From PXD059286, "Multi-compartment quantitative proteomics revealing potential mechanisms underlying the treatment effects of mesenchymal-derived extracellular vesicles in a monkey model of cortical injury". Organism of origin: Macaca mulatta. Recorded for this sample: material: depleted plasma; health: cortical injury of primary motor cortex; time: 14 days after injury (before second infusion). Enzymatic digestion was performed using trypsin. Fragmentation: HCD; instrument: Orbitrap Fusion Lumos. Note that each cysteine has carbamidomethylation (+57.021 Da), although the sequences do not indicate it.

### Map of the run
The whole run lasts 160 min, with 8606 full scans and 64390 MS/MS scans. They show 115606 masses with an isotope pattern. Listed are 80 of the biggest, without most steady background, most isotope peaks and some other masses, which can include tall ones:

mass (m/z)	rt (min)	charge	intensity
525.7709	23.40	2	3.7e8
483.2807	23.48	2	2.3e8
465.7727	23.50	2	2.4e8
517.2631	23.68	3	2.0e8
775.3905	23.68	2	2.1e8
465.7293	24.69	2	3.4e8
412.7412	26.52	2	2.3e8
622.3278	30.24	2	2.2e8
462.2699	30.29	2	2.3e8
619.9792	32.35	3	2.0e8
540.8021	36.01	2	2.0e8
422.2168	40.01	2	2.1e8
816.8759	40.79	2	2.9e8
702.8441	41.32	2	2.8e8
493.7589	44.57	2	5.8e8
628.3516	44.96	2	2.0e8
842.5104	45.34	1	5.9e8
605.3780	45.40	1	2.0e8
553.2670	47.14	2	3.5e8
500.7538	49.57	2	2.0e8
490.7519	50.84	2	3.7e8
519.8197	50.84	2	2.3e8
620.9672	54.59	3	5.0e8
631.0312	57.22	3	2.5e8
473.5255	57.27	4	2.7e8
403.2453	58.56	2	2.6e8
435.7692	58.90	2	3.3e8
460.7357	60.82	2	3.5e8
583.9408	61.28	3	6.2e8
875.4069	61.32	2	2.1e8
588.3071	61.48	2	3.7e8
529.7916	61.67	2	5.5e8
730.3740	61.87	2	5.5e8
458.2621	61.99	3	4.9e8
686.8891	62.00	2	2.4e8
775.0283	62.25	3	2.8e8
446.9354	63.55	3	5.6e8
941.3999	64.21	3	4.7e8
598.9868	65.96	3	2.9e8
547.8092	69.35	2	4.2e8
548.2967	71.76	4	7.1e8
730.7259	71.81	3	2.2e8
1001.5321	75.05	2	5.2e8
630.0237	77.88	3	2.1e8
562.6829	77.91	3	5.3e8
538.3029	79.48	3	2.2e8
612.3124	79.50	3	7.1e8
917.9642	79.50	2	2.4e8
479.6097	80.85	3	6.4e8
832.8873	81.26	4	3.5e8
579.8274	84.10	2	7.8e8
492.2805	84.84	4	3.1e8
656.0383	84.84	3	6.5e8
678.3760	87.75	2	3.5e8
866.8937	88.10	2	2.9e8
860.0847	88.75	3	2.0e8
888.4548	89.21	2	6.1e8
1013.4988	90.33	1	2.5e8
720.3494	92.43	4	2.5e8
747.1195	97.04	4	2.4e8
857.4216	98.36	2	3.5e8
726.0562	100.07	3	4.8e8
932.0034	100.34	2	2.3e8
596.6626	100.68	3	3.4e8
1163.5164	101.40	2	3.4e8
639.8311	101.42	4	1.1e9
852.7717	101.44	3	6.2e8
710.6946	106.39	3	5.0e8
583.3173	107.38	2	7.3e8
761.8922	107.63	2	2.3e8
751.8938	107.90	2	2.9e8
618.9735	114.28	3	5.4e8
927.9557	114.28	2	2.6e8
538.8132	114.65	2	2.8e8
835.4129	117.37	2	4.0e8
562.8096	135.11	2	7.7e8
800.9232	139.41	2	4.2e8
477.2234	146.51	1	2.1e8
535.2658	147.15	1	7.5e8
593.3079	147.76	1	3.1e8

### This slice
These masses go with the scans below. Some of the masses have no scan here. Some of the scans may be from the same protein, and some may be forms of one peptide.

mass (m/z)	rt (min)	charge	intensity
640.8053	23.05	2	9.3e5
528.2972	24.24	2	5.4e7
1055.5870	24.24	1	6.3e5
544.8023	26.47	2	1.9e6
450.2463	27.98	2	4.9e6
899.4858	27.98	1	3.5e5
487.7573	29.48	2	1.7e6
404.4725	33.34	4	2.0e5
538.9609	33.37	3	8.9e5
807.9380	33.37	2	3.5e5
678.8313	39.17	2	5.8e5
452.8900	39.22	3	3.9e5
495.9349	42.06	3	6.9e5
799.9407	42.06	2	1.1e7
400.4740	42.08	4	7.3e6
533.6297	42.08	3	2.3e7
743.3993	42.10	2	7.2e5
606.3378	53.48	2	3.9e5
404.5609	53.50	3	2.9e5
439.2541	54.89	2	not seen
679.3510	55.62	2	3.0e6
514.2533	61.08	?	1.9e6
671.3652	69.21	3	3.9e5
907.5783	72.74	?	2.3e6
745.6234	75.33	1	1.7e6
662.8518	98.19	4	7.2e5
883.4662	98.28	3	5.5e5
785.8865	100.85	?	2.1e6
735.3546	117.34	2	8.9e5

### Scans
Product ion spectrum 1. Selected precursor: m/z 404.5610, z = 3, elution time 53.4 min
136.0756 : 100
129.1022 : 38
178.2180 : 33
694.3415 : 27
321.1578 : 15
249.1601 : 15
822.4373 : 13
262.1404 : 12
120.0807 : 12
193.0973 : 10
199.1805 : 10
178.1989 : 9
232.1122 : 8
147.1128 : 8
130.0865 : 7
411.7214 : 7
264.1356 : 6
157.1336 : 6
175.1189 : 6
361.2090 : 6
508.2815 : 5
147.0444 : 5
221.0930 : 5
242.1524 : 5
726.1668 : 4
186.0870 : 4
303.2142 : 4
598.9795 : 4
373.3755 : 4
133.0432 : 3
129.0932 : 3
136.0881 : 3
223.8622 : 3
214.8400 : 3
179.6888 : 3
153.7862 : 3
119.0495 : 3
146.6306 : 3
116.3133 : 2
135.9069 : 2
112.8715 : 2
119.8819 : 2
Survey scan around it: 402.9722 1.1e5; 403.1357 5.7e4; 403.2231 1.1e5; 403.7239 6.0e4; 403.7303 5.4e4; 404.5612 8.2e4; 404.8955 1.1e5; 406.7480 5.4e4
Peptide call: YLLKGEFVDK
How sure: firm
Fragment matches:
120.08	immonium F
129.10	y1-H2O
130.09	y1-NH3
136.08	immonium Y
147.11	y1
249.16	a2
262.14	y2
361.21	y3
411.72	y7 2+
508.28	y4
694.34	y6
822.44	y7

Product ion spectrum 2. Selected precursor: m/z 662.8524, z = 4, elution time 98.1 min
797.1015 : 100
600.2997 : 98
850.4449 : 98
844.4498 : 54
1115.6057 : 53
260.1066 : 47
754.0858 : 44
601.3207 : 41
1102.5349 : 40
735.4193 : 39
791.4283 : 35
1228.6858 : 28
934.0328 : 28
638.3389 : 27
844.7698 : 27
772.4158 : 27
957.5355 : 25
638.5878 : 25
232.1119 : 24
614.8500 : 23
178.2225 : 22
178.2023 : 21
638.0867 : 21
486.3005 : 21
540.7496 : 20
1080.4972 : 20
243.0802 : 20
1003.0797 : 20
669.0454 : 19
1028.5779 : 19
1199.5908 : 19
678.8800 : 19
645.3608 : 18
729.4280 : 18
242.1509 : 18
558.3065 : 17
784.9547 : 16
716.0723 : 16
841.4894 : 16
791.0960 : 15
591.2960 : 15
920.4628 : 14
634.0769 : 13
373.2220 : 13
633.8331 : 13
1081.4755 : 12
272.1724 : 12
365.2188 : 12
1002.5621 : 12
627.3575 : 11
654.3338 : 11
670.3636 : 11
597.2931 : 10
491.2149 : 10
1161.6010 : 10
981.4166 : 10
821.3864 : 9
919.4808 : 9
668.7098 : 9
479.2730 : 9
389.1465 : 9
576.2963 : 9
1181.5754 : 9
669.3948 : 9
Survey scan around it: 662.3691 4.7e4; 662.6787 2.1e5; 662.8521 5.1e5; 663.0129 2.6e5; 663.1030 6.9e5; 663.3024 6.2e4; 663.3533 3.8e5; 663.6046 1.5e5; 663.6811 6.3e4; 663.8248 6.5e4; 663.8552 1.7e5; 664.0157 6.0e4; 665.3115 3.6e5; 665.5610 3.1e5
Peptide call: VCENAAHGQLVLQISAIDKDITPR
How sure: firm
Fragment matches:
232.11	a2
242.15	internal-QL
260.11	b2
272.17	y2
365.22	y6 2+
373.22	y3
389.15	b3
479.27	y8 2+
486.30	y4
540.75	b10 2+
558.31	y10 2+
601.32	y5
614.85	y11 2+
638.09	y23 4+
638.34	y23 4+ 13C
638.59	y23 4+ 13C2
668.71	y18 3+
669.05	y18 3+ 13C
670.36	y12-NH3 2+
678.88	y12 2+
716.07	y20 3+
729.43	y6
735.42	y13 2+
754.09	y21 3+
784.95	y14 2+
797.10	y22 3+
841.49	y15 2+
844.45	y7
850.44	y23 3+
934.03	y17 2+
957.54	y8
1002.56	y18 2+
1028.58	y9
1080.50	b10
1115.61	y10
1228.69	y11

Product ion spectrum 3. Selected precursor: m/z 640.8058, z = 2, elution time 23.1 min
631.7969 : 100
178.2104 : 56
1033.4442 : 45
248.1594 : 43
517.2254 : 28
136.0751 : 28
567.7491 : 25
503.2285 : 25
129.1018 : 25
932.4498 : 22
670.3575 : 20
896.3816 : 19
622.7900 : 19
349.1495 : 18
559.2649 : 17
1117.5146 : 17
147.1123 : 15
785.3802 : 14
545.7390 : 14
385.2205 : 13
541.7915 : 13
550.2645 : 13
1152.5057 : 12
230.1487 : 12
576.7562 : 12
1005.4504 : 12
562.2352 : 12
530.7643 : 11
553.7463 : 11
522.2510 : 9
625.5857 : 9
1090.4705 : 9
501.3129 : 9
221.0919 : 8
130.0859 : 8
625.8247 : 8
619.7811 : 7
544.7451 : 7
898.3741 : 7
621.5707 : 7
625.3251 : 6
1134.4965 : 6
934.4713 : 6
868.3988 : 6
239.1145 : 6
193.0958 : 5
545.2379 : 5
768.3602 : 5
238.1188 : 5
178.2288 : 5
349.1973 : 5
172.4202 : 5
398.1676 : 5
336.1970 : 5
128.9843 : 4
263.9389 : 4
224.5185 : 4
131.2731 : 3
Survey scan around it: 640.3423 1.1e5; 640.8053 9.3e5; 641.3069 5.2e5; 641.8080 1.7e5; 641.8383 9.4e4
Peptide call: YGQFDREHTK
How sure: firm
Fragment matches:
129.10	y1-H2O
130.09	y1-NH3
136.08	immonium Y
147.11	y1
193.10	a2
221.09	b2
230.15	y2-H2O
239.11	internal-HT
248.16	y2
349.15	b3
385.22	y3
517.23	b8 2+
522.25	y8-NH3 2+
530.76	y8 2+
550.26	y9-H2O 2+
559.26	y9 2+
567.75	b9 2+
631.80	prec-H2O 2+
670.36	y5
768.36	y6-NH3
785.38	y6
896.38	b7
932.45	y7
1005.45	a8
1033.44	b8
1134.50	b9

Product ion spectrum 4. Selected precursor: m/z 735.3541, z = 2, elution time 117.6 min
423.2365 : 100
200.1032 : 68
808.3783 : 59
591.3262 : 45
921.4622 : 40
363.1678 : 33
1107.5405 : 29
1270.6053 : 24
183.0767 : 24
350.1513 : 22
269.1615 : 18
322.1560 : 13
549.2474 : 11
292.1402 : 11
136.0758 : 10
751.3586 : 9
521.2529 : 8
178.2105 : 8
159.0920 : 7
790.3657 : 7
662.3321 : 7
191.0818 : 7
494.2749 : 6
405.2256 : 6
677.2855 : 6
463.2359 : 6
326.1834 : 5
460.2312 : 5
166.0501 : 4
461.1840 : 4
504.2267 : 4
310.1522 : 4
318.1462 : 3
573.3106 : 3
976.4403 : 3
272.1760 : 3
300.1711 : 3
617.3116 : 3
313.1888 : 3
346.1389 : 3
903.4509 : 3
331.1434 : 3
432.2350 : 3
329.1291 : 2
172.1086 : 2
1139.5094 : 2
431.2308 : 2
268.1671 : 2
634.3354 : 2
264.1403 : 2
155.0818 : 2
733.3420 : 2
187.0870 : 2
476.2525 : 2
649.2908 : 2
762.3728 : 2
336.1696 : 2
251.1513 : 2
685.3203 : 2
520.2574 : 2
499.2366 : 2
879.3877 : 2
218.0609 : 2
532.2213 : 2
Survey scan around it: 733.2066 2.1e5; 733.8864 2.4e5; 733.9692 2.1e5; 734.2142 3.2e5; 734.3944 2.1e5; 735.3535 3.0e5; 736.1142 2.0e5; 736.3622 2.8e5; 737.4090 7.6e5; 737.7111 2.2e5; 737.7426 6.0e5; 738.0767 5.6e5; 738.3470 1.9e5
Peptide call: AQYWLGCPAPGHL
How sure: firm
Fragment matches:
136.08	immonium Y
155.08	internal-PG
159.09	immonium W
172.11	a2
183.08	b2-NH3
200.10	b2
218.06	internal-GC
251.15	y2-H2O
269.16	y2
272.18	internal-WL-CO
292.14	internal-PGH
300.17	internal-WL
322.16	internal-YW-CO
326.18	y3
329.13	internal-CPA
331.14	internal-LGC
346.14	b3-NH3
350.15	internal-YW
363.17	b3
405.23	y4-H2O
423.24	y4
460.23	internal-PAPGH
463.24	internal-YWL
494.27	y5
520.26	internal-YWLG
521.25	a4
532.22	b4-NH3
549.25	b4
591.33	y6
634.34	a5
662.33	b5
751.36	y7
808.38	y8
879.39	b7
921.46	y9
976.44	b8
1107.54	y10
1270.61	y11

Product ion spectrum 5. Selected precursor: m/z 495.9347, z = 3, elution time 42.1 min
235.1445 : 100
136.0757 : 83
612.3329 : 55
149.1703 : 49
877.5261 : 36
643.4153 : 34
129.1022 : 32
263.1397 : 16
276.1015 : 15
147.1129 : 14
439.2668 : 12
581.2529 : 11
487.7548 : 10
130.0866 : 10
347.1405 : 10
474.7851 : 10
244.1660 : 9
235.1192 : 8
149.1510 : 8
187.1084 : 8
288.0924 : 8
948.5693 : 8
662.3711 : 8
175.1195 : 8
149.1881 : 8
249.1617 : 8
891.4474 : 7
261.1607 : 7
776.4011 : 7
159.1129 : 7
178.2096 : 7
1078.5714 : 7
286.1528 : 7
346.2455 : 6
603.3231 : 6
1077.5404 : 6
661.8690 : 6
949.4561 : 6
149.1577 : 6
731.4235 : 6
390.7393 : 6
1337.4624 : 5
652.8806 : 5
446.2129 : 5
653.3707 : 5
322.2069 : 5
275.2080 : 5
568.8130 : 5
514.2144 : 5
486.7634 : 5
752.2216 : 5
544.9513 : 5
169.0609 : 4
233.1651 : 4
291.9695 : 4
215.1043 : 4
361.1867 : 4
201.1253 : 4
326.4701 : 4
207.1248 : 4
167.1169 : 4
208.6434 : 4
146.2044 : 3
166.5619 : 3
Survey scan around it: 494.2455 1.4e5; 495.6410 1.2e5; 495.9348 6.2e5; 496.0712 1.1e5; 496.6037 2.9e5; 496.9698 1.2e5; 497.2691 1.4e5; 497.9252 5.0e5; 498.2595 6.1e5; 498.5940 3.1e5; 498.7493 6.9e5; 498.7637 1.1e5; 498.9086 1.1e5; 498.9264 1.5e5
Peptide call: YVSGMAPHPSLAKK
How sure: firm
Fragment matches:
129.10	y1-H2O
130.09	y1-NH3
136.08	immonium Y
147.11	y1
159.11	internal-VS-CO
187.11	internal-VS
201.13	internal-SL
207.12	internal-PH-CO
235.12	internal-PH
235.14	a2
263.14	b2
275.21	y2
276.10	internal-SGM
322.21	y6 2+
346.25	y3
347.14	internal-SGMA
390.74	y7 2+
439.27	y8 2+
474.79	y9 2+
568.81	y11 2+
603.32	y12-H2O 2+
612.33	y12 2+
643.42	y6
661.87	y13 2+
662.37	y13 2+ 13C
877.53	y8
948.57	y9

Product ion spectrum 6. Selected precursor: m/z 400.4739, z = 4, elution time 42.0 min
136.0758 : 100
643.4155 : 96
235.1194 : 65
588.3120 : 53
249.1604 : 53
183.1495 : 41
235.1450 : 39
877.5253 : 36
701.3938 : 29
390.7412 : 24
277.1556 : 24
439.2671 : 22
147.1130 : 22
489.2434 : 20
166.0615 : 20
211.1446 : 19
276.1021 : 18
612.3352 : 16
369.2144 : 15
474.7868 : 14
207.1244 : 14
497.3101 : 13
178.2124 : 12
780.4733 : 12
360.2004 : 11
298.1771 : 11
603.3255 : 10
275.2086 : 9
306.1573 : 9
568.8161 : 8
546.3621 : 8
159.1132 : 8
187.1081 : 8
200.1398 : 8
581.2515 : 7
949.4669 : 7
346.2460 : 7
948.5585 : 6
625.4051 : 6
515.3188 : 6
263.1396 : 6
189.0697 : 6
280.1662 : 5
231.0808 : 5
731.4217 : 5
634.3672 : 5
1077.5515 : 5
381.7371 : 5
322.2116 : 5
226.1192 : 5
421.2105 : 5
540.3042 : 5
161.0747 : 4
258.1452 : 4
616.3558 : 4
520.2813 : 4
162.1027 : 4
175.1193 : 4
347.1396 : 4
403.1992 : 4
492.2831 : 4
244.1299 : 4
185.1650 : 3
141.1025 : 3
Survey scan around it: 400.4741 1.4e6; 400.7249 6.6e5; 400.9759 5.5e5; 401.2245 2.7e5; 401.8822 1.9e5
Against scan 5, the neutral mass is about 113.08 Da heavier. The two peak together, so the shorter may have broken off the longer in the ion source. Recurring here: that scan's y6 2+, y7 2+, y8, y8 2+, y9, y9 2+, y11 2+ and y12 2+.
Peptide call: IYVSGMAPHPSLAKK
How sure: firm
Fragment matches:
136.08	immonium Y
147.11	y1
159.11	internal-VS-CO
161.07	internal-GM-CO
187.11	internal-VS
189.07	internal-GM
200.14	internal-AK
207.12	internal-PH-CO
226.12	internal-VSG-H2O
235.12	internal-PH
235.15	internal-YV-CO
244.13	internal-VSG
249.16	a2
263.14	internal-YV
275.21	y2
276.10	internal-SGM
277.16	b2
280.17	internal-PSL-H2O
298.18	internal-PSL
306.16	internal-APH
322.21	y6 2+
346.25	y3
347.14	internal-SGMA
369.21	internal-PSLA
381.74	y7-H2O 2+
390.74	y7 2+
439.27	y8 2+
474.79	y9 2+
492.28	a5
497.31	internal-PSLAK
520.28	b5
540.30	y10 2+
546.36	y5
568.82	y11 2+
603.33	y12-H2O 2+
612.34	y12 2+
625.41	y6-H2O
643.42	y6
780.47	y7
877.53	y8
948.56	y9

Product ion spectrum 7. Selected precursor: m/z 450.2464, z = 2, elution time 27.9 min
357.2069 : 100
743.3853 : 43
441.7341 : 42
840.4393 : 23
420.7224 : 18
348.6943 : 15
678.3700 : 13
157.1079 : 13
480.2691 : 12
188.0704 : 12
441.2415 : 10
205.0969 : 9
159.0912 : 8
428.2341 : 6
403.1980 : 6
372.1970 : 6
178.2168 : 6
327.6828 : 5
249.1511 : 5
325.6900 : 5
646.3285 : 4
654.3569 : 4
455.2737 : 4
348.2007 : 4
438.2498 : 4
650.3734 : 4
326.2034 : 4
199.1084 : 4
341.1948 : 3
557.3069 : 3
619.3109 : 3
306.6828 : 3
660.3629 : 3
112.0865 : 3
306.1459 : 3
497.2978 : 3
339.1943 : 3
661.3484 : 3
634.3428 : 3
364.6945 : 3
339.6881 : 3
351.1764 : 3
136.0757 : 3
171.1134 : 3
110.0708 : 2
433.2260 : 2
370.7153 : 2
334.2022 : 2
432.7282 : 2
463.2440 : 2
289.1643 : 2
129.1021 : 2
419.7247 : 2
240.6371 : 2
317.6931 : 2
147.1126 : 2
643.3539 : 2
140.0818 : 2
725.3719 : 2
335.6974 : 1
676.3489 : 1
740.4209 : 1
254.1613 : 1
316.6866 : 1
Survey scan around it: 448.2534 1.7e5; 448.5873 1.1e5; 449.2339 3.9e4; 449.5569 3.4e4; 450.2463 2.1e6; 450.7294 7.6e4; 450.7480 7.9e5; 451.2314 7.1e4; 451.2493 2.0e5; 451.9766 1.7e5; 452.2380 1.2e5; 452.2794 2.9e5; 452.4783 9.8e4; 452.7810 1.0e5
Peptide call: RPSRPTW
How sure: firm
Fragment matches:
112.09	immonium R-NH3
159.09	immonium W
205.10	y1
240.64	b4-NH3 2+
249.15	b4 2+
254.16	b2
289.16	b5-NH3 2+
306.15	y2
339.19	b6-H2O 2+
339.69	b6-NH3 2+
341.19	b3
348.20	b6 2+
372.20	y6 2+
403.20	y3
438.25	internal-PSRP
441.24	prec-H2O 2+
441.73	prec-NH3 2+
480.27	b4-NH3
497.30	b4
646.33	y5
678.37	b6-NH3
725.37	y6-H2O
743.39	y6

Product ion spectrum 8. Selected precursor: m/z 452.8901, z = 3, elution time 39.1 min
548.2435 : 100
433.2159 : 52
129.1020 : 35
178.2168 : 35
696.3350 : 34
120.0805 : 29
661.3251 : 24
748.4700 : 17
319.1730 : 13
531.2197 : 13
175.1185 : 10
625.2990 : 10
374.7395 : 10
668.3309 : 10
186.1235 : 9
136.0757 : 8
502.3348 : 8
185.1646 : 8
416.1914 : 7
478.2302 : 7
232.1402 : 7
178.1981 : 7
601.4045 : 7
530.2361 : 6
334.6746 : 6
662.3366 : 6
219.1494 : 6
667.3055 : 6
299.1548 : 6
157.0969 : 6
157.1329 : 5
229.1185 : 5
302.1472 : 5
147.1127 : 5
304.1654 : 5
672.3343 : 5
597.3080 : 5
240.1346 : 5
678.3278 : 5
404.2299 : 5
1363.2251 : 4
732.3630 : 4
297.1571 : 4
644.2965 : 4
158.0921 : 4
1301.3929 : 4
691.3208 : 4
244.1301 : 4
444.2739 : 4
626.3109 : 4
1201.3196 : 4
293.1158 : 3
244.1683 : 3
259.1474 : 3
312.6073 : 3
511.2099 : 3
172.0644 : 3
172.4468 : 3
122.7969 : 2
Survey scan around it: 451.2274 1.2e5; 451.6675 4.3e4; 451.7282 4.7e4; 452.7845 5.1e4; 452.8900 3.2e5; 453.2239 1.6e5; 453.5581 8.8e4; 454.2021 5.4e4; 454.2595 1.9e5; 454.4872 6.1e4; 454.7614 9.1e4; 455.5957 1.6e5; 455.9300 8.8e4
Peptide call: GKEYFAIDNSGR
How sure: firm
Fragment matches:
120.08	immonium F
136.08	immonium Y
158.09	y1-NH3
175.12	y1
186.12	b2
229.12	internal-ID
232.14	y2
293.12	internal-EY
297.16	b3-H2O
302.15	y3-NH3
319.17	y3
416.19	y4-NH3
433.22	y4
478.23	b4
530.24	y5-H2O
531.22	y5-NH3
548.24	y5
625.30	b5
644.30	y6-NH3
661.33	y6
678.33	b6-H2O
696.34	b6
732.36	y7

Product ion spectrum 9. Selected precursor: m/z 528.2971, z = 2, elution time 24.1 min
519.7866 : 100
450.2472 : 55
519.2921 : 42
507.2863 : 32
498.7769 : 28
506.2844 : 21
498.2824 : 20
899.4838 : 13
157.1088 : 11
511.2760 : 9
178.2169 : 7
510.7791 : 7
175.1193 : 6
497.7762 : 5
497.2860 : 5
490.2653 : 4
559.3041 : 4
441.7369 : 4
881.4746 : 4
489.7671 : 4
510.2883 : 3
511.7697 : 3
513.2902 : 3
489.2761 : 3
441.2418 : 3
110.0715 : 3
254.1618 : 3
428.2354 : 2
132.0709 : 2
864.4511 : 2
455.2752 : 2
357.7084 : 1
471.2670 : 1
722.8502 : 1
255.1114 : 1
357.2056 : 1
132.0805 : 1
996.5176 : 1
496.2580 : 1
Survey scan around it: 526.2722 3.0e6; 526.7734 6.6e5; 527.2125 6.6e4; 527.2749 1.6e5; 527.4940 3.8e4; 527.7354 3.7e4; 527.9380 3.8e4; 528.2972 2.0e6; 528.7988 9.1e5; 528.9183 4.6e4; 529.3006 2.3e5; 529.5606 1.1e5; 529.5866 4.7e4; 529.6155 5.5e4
Compared with scan 7, this peptide measures about 156.10 Da heavier. Shared peaks include scan 7's b2. Moved by the same mass, divided by the ion's charge: scan 7's y3 to 559.30 (y4 here), y6 to 899.48 (y7 here), y6 2+ to 450.25 (y7 2+ here).
Peptide call: RPSRPTWR
How sure: good
Fragment matches:
157.11	y1-H2O
175.12	y1
254.16	b2
441.24	b7 2+
441.74	y7-NH3 2+
450.25	y7 2+
519.29	prec-H2O 2+
519.79	prec-NH3 2+
559.30	y4
864.45	b7-NH3
881.47	b7
899.48	y7

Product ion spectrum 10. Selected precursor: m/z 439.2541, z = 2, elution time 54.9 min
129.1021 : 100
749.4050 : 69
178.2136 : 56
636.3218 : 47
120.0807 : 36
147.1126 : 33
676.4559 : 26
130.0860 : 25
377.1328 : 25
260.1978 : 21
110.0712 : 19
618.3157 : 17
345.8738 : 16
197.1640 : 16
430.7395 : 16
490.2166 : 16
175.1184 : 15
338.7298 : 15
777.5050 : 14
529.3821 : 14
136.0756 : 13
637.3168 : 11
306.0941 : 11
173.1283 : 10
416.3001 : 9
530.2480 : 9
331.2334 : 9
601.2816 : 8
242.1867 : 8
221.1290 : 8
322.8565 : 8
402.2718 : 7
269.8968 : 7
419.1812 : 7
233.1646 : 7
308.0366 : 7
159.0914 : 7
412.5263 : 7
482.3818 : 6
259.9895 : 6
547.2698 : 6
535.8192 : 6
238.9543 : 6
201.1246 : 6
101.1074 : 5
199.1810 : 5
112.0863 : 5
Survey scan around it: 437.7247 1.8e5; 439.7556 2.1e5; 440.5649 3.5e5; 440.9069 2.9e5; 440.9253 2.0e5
Peptide call: KLSSSDLK
How sure: fair
Fragment matches:
101.11	a1
129.10	y1-H2O
130.09	y1-NH3
147.11	y1
242.19	b2
260.20	y2
377.13	internal-SSSD
430.74	prec-NH3 2+
601.28	b6-NH3
618.32	b6
636.32	y6
749.41	y7

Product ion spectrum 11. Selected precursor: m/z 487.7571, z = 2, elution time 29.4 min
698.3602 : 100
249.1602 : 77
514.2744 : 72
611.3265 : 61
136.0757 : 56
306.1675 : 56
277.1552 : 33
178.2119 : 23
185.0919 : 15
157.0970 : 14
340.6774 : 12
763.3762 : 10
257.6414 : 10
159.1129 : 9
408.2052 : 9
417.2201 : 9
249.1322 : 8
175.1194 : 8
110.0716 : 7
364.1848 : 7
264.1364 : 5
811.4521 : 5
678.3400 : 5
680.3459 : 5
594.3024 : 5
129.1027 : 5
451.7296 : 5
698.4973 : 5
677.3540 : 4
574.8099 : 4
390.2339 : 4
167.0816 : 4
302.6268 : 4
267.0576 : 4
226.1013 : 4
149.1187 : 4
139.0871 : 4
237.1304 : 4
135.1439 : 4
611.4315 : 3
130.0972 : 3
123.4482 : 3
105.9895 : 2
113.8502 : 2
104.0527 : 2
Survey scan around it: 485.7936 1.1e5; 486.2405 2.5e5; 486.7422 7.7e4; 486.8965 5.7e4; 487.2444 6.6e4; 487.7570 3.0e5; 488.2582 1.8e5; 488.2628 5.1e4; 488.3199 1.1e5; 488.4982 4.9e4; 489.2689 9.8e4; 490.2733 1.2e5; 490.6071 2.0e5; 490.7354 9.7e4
Peptide call: YLSPPAGNR
How sure: firm
Fragment matches:
136.08	immonium Y
157.10	internal-SP-CO
167.08	internal-SP-H2O
175.12	y1
185.09	internal-SP
249.16	a2
257.64	y5 2+
277.16	b2
306.17	y6 2+
340.68	y7-H2O 2+
364.18	b3
417.22	y4
514.27	y5
594.30	y6-NH3
611.33	y6
680.35	y7-H2O
698.36	y7
811.45	y8

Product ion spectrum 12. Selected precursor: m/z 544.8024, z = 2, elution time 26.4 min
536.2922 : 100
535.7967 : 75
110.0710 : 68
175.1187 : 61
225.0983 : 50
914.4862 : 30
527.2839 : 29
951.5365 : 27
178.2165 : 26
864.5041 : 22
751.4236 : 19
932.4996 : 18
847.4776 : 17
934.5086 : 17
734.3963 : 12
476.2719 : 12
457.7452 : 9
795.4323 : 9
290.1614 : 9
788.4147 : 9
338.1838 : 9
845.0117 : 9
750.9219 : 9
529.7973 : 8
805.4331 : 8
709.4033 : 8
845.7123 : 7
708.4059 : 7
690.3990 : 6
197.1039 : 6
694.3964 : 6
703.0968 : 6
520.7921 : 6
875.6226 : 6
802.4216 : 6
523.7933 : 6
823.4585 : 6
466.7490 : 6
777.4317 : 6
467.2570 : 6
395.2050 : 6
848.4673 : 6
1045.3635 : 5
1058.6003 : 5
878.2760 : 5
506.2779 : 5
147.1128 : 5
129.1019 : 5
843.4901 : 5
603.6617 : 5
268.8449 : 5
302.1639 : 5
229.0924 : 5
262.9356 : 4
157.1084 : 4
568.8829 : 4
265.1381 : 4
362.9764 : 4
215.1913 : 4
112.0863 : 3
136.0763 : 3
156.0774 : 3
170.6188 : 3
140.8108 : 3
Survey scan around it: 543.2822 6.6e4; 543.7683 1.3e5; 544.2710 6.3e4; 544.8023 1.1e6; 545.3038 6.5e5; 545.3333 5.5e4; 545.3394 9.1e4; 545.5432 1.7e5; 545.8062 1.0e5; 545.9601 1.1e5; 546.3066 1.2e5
Peptide call: HSIGYSIRR
How sure: firm
Fragment matches:
110.07	immonium H
112.09	immonium R-NH3
136.08	immonium Y
157.11	y1-H2O
175.12	y1
197.10	a2
225.10	b2
338.18	b3
395.21	b4
457.75	b8 2+
476.27	y8 2+
535.80	prec-H2O 2+
536.29	prec-NH3 2+
694.40	y5
734.40	y6-NH3
751.42	y6
847.48	y7-NH3
864.50	y7
914.49	b8
934.51	y8-NH3
951.54	y8

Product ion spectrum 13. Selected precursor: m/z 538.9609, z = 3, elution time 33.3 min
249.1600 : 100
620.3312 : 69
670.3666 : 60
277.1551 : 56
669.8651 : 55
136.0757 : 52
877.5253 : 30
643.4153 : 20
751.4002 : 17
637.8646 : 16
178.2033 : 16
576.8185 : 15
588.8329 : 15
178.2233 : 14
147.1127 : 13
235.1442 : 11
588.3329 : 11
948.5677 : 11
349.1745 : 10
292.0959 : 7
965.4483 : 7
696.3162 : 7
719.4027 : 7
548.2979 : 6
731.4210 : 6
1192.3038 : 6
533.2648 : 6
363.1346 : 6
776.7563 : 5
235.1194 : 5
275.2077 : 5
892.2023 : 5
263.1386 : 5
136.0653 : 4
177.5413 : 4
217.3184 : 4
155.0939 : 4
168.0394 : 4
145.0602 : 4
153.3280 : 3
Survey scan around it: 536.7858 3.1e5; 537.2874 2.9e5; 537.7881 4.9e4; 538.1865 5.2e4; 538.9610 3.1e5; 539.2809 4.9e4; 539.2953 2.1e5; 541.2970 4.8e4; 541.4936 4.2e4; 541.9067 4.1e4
Relative to scan 6, the neutral mass is about 15.99 Da heavier. Shared peaks include that scan's b2, y1, y2, y6, y8 and y9. Shifted by that mass, divided by the ion's charge: that scan's y10 2+ to 548.30, y11 2+ to 576.82, y12 2+ to 620.33.
Peptide call: IYVSGM[+15.9949]APHPSLAKK
How sure: firm
Fragment matches:
136.08	immonium Y
145.06	internal-SG
147.11	y1
235.12	internal-PH
235.14	internal-YV-CO
249.16	a2
263.14	internal-YV
275.21	y2
277.16	b2
292.10	internal-SGM[+15.9949]
363.13	internal-SGM[+15.9949]A
548.30	y10 2+
576.82	y11 2+
588.33	y12-CH4SO 2+
588.83	y12-CH4SO 2+ 13C
620.33	y12 2+
637.86	y13-CH4SO 2+
643.42	y6
669.87	y13 2+
670.37	y13 2+ 13C
719.40	y14-CH4SO 2+
751.40	y14 2+
877.53	y8
948.57	y9

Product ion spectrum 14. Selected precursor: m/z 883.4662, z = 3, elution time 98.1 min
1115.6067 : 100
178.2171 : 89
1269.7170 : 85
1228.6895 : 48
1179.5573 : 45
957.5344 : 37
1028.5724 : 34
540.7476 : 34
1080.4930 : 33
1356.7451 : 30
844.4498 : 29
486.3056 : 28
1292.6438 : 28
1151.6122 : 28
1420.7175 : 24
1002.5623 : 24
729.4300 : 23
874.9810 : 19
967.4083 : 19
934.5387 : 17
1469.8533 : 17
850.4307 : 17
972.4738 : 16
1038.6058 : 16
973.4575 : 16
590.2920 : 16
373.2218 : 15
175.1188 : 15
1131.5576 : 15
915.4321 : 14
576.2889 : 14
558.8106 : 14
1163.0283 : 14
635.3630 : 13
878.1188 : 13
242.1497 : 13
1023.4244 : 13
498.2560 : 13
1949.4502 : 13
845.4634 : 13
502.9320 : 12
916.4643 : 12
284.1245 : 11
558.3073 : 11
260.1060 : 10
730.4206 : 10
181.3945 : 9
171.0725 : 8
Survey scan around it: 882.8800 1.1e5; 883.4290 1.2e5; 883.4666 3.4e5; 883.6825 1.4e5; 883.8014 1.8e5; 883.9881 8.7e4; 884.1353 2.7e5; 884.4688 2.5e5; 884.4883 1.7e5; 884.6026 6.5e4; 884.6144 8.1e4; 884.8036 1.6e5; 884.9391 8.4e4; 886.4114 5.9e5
Same neutral mass as scan 2, at another charge and at about the same time. Shared peaks include scan 2's y6, y7, y8, y9, y10, y10 2+, y11 and y18 2+.
Peptide call: VCENAAHGQLVLQISAIDKDITPR
How sure: firm
Fragment matches:
175.12	y1
242.15	internal-QL
260.11	b2
373.22	y3
486.31	y4
540.75	b10 2+
558.31	y10 2+
558.81	y10 2+ 13C
590.29	b11 2+
729.43	y6
844.45	y7
957.53	y8
967.41	b9
1002.56	y18 2+
1028.57	y9
1080.49	b10
1115.61	y10
1179.56	b11
1228.69	y11
1292.64	b12
1356.75	y12
1420.72	b13
1469.85	y13

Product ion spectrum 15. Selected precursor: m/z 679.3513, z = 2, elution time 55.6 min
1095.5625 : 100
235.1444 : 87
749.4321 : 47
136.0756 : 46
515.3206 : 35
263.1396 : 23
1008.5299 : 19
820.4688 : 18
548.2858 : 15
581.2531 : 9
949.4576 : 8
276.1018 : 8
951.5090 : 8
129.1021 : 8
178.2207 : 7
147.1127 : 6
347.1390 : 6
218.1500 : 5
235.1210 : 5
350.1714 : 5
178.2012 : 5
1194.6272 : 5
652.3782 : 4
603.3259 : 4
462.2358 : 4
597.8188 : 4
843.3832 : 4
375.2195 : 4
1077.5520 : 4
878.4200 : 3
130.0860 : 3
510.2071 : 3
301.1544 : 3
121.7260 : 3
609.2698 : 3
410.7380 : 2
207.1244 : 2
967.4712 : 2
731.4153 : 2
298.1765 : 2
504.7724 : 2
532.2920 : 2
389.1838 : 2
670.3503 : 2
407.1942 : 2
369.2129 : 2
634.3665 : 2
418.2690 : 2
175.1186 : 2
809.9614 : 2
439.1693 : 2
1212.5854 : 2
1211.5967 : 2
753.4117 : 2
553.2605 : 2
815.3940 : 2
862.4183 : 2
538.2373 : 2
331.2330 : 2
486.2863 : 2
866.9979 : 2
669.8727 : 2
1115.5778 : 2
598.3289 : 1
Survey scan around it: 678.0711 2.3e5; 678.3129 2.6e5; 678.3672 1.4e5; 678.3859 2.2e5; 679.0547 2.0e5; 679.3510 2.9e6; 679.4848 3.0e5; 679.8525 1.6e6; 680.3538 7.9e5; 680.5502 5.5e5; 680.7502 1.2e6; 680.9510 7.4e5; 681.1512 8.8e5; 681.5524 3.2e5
Against scan 5, the neutral mass is about 128.09 Da lighter. The peaks in common include that scan's b2 and y1. Moved by the same mass, divided by the ion's charge: that scan's y3 to 218.15 (y2 here), y6 to 515.32 (y5 here), y8 to 749.43 (y7 here), y8 2+ to 375.22 (y7 2+ here), y9 to 820.47 (y8 here).
Peptide call: YVSGMAPHPSLAK
How sure: firm
Fragment matches:
129.10	y1-H2O
130.09	y1-NH3
136.08	immonium Y
147.11	y1
207.12	internal-PH-CO
218.15	y2
235.12	internal-PH
235.14	a2
263.14	b2
276.10	internal-SGM
298.18	internal-PSL
331.23	y3
347.14	internal-SGMA
350.17	b3
369.21	internal-PSLA
375.22	y7 2+
389.18	b4-H2O
407.19	b4
410.74	y8 2+
418.27	y4
504.77	y10 2+
515.32	y5
532.29	internal-PHPSL
538.24	b5
548.29	y11 2+
597.82	y12 2+
603.33	internal-PHPSLA
609.27	b6
634.37	y6-H2O
652.38	y6
670.35	prec-H2O 2+
731.42	y7-H2O
749.43	y7
820.47	y8
843.38	b8
951.51	y9
1008.53	y10
1077.55	y11-H2O
1095.56	y11
1194.63	y12
1211.60	b12

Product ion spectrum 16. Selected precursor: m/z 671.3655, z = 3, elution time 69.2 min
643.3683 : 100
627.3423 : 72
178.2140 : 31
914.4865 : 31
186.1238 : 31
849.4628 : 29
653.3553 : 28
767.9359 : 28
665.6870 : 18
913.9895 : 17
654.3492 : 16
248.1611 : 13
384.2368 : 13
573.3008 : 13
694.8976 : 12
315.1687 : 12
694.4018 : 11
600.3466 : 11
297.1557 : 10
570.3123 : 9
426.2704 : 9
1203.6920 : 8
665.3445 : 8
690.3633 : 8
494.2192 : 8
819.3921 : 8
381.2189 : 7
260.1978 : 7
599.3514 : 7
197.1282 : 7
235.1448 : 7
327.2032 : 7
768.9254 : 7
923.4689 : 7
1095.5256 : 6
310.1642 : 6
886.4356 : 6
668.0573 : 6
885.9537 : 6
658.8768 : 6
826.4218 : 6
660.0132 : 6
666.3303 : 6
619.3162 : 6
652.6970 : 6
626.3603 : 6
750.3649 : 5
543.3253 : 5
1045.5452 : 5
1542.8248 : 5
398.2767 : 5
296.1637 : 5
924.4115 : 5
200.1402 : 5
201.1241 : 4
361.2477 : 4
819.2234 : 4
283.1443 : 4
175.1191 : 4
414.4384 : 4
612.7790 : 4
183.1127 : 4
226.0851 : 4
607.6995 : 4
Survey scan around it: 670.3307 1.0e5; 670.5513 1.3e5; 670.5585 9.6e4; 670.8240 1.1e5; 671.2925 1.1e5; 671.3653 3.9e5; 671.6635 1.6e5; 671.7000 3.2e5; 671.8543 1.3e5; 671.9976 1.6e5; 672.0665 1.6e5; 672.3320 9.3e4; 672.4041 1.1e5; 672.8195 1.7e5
Peptide call: GKEYFAIDNSGRIVTITK
How sure: good
Fragment matches:
186.12	b2
248.16	y2
297.16	b3-H2O
315.17	b3
361.25	y3
658.88	y12 2+
665.69	prec-NH3 3+
694.40	y13 2+
694.90	y13 2+ 13C
767.94	y14 2+
826.42	b15 2+
849.46	y15 2+
913.99	y16 2+
914.49	y16 2+ 13C
1203.69	y11

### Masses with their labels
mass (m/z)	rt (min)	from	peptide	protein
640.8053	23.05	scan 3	YGQFDREHTK	CDH5
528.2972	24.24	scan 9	RPSRPTWR	Vitronectin (G7NGJ1)
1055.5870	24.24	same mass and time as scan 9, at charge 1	RPSRPTWR	Vitronectin (G7NGJ1)
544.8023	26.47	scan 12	HSIGYSIRR	CDH5
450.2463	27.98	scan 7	RPSRPTW	Vitronectin (G7NGJ1)
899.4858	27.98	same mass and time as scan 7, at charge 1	RPSRPTW	Vitronectin (G7NGJ1)
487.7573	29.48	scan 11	YLSPPAGNR	CDH5
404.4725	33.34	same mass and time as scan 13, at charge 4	IYVSGM[+15.9949]APHPSLAKK	Vitronectin (G7NGJ1)
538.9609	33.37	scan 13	IYVSGM[+15.9949]APHPSLAKK	Vitronectin (G7NGJ1)
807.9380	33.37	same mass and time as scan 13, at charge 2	IYVSGM[+15.9949]APHPSLAKK	Vitronectin (G7NGJ1)
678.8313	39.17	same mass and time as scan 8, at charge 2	GKEYFAIDNSGR	CDH5
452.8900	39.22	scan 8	GKEYFAIDNSGR	CDH5
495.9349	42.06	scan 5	YVSGMAPHPSLAKK	Vitronectin (G7NGJ1)
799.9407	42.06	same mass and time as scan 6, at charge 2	IYVSGMAPHPSLAKK	Vitronectin (G7NGJ1)
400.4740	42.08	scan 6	IYVSGMAPHPSLAKK	Vitronectin (G7NGJ1)
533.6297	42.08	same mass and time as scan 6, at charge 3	IYVSGMAPHPSLAKK	Vitronectin (G7NGJ1)
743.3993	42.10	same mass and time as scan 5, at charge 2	YVSGMAPHPSLAKK	Vitronectin (G7NGJ1)
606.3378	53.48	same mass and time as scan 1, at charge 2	YLLKGEFVDK	CDH5
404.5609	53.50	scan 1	YLLKGEFVDK	CDH5
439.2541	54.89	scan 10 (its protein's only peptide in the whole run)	KLSSSDLK (uncertain)	TBC1D31, if the peptide is right (rests on one peptide)
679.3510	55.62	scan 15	YVSGMAPHPSLAK	Vitronectin (G7NGJ1)
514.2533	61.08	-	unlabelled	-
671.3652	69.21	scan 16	GKEYFAIDNSGRIVTITK	CDH5
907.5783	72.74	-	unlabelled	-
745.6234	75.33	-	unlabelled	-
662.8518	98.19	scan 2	VCENAAHGQLVLQISAIDKDITPR	CDH5
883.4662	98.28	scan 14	VCENAAHGQLVLQISAIDKDITPR	CDH5
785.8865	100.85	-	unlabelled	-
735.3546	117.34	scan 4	AQYWLGCPAPGHL	Vitronectin (G7NGJ1)

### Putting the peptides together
- Scans 1, 2, 3, 8, 11, 12, 14 and 16: 7 peptides of Cadherin-5 (CDH5, F6RFA8). These scans cover residues 83-92, 197-214, 349-357, 404-412, 488-511 and 541-550 of its 785 residues.
- Scans 4, 5, 6, 7, 9, 13 and 15: 6 peptides of Vitronectin (EGK_08321, G7NGJ1). These scans cover residues 364-378, 405-412 and 477-489 of its 489 residues.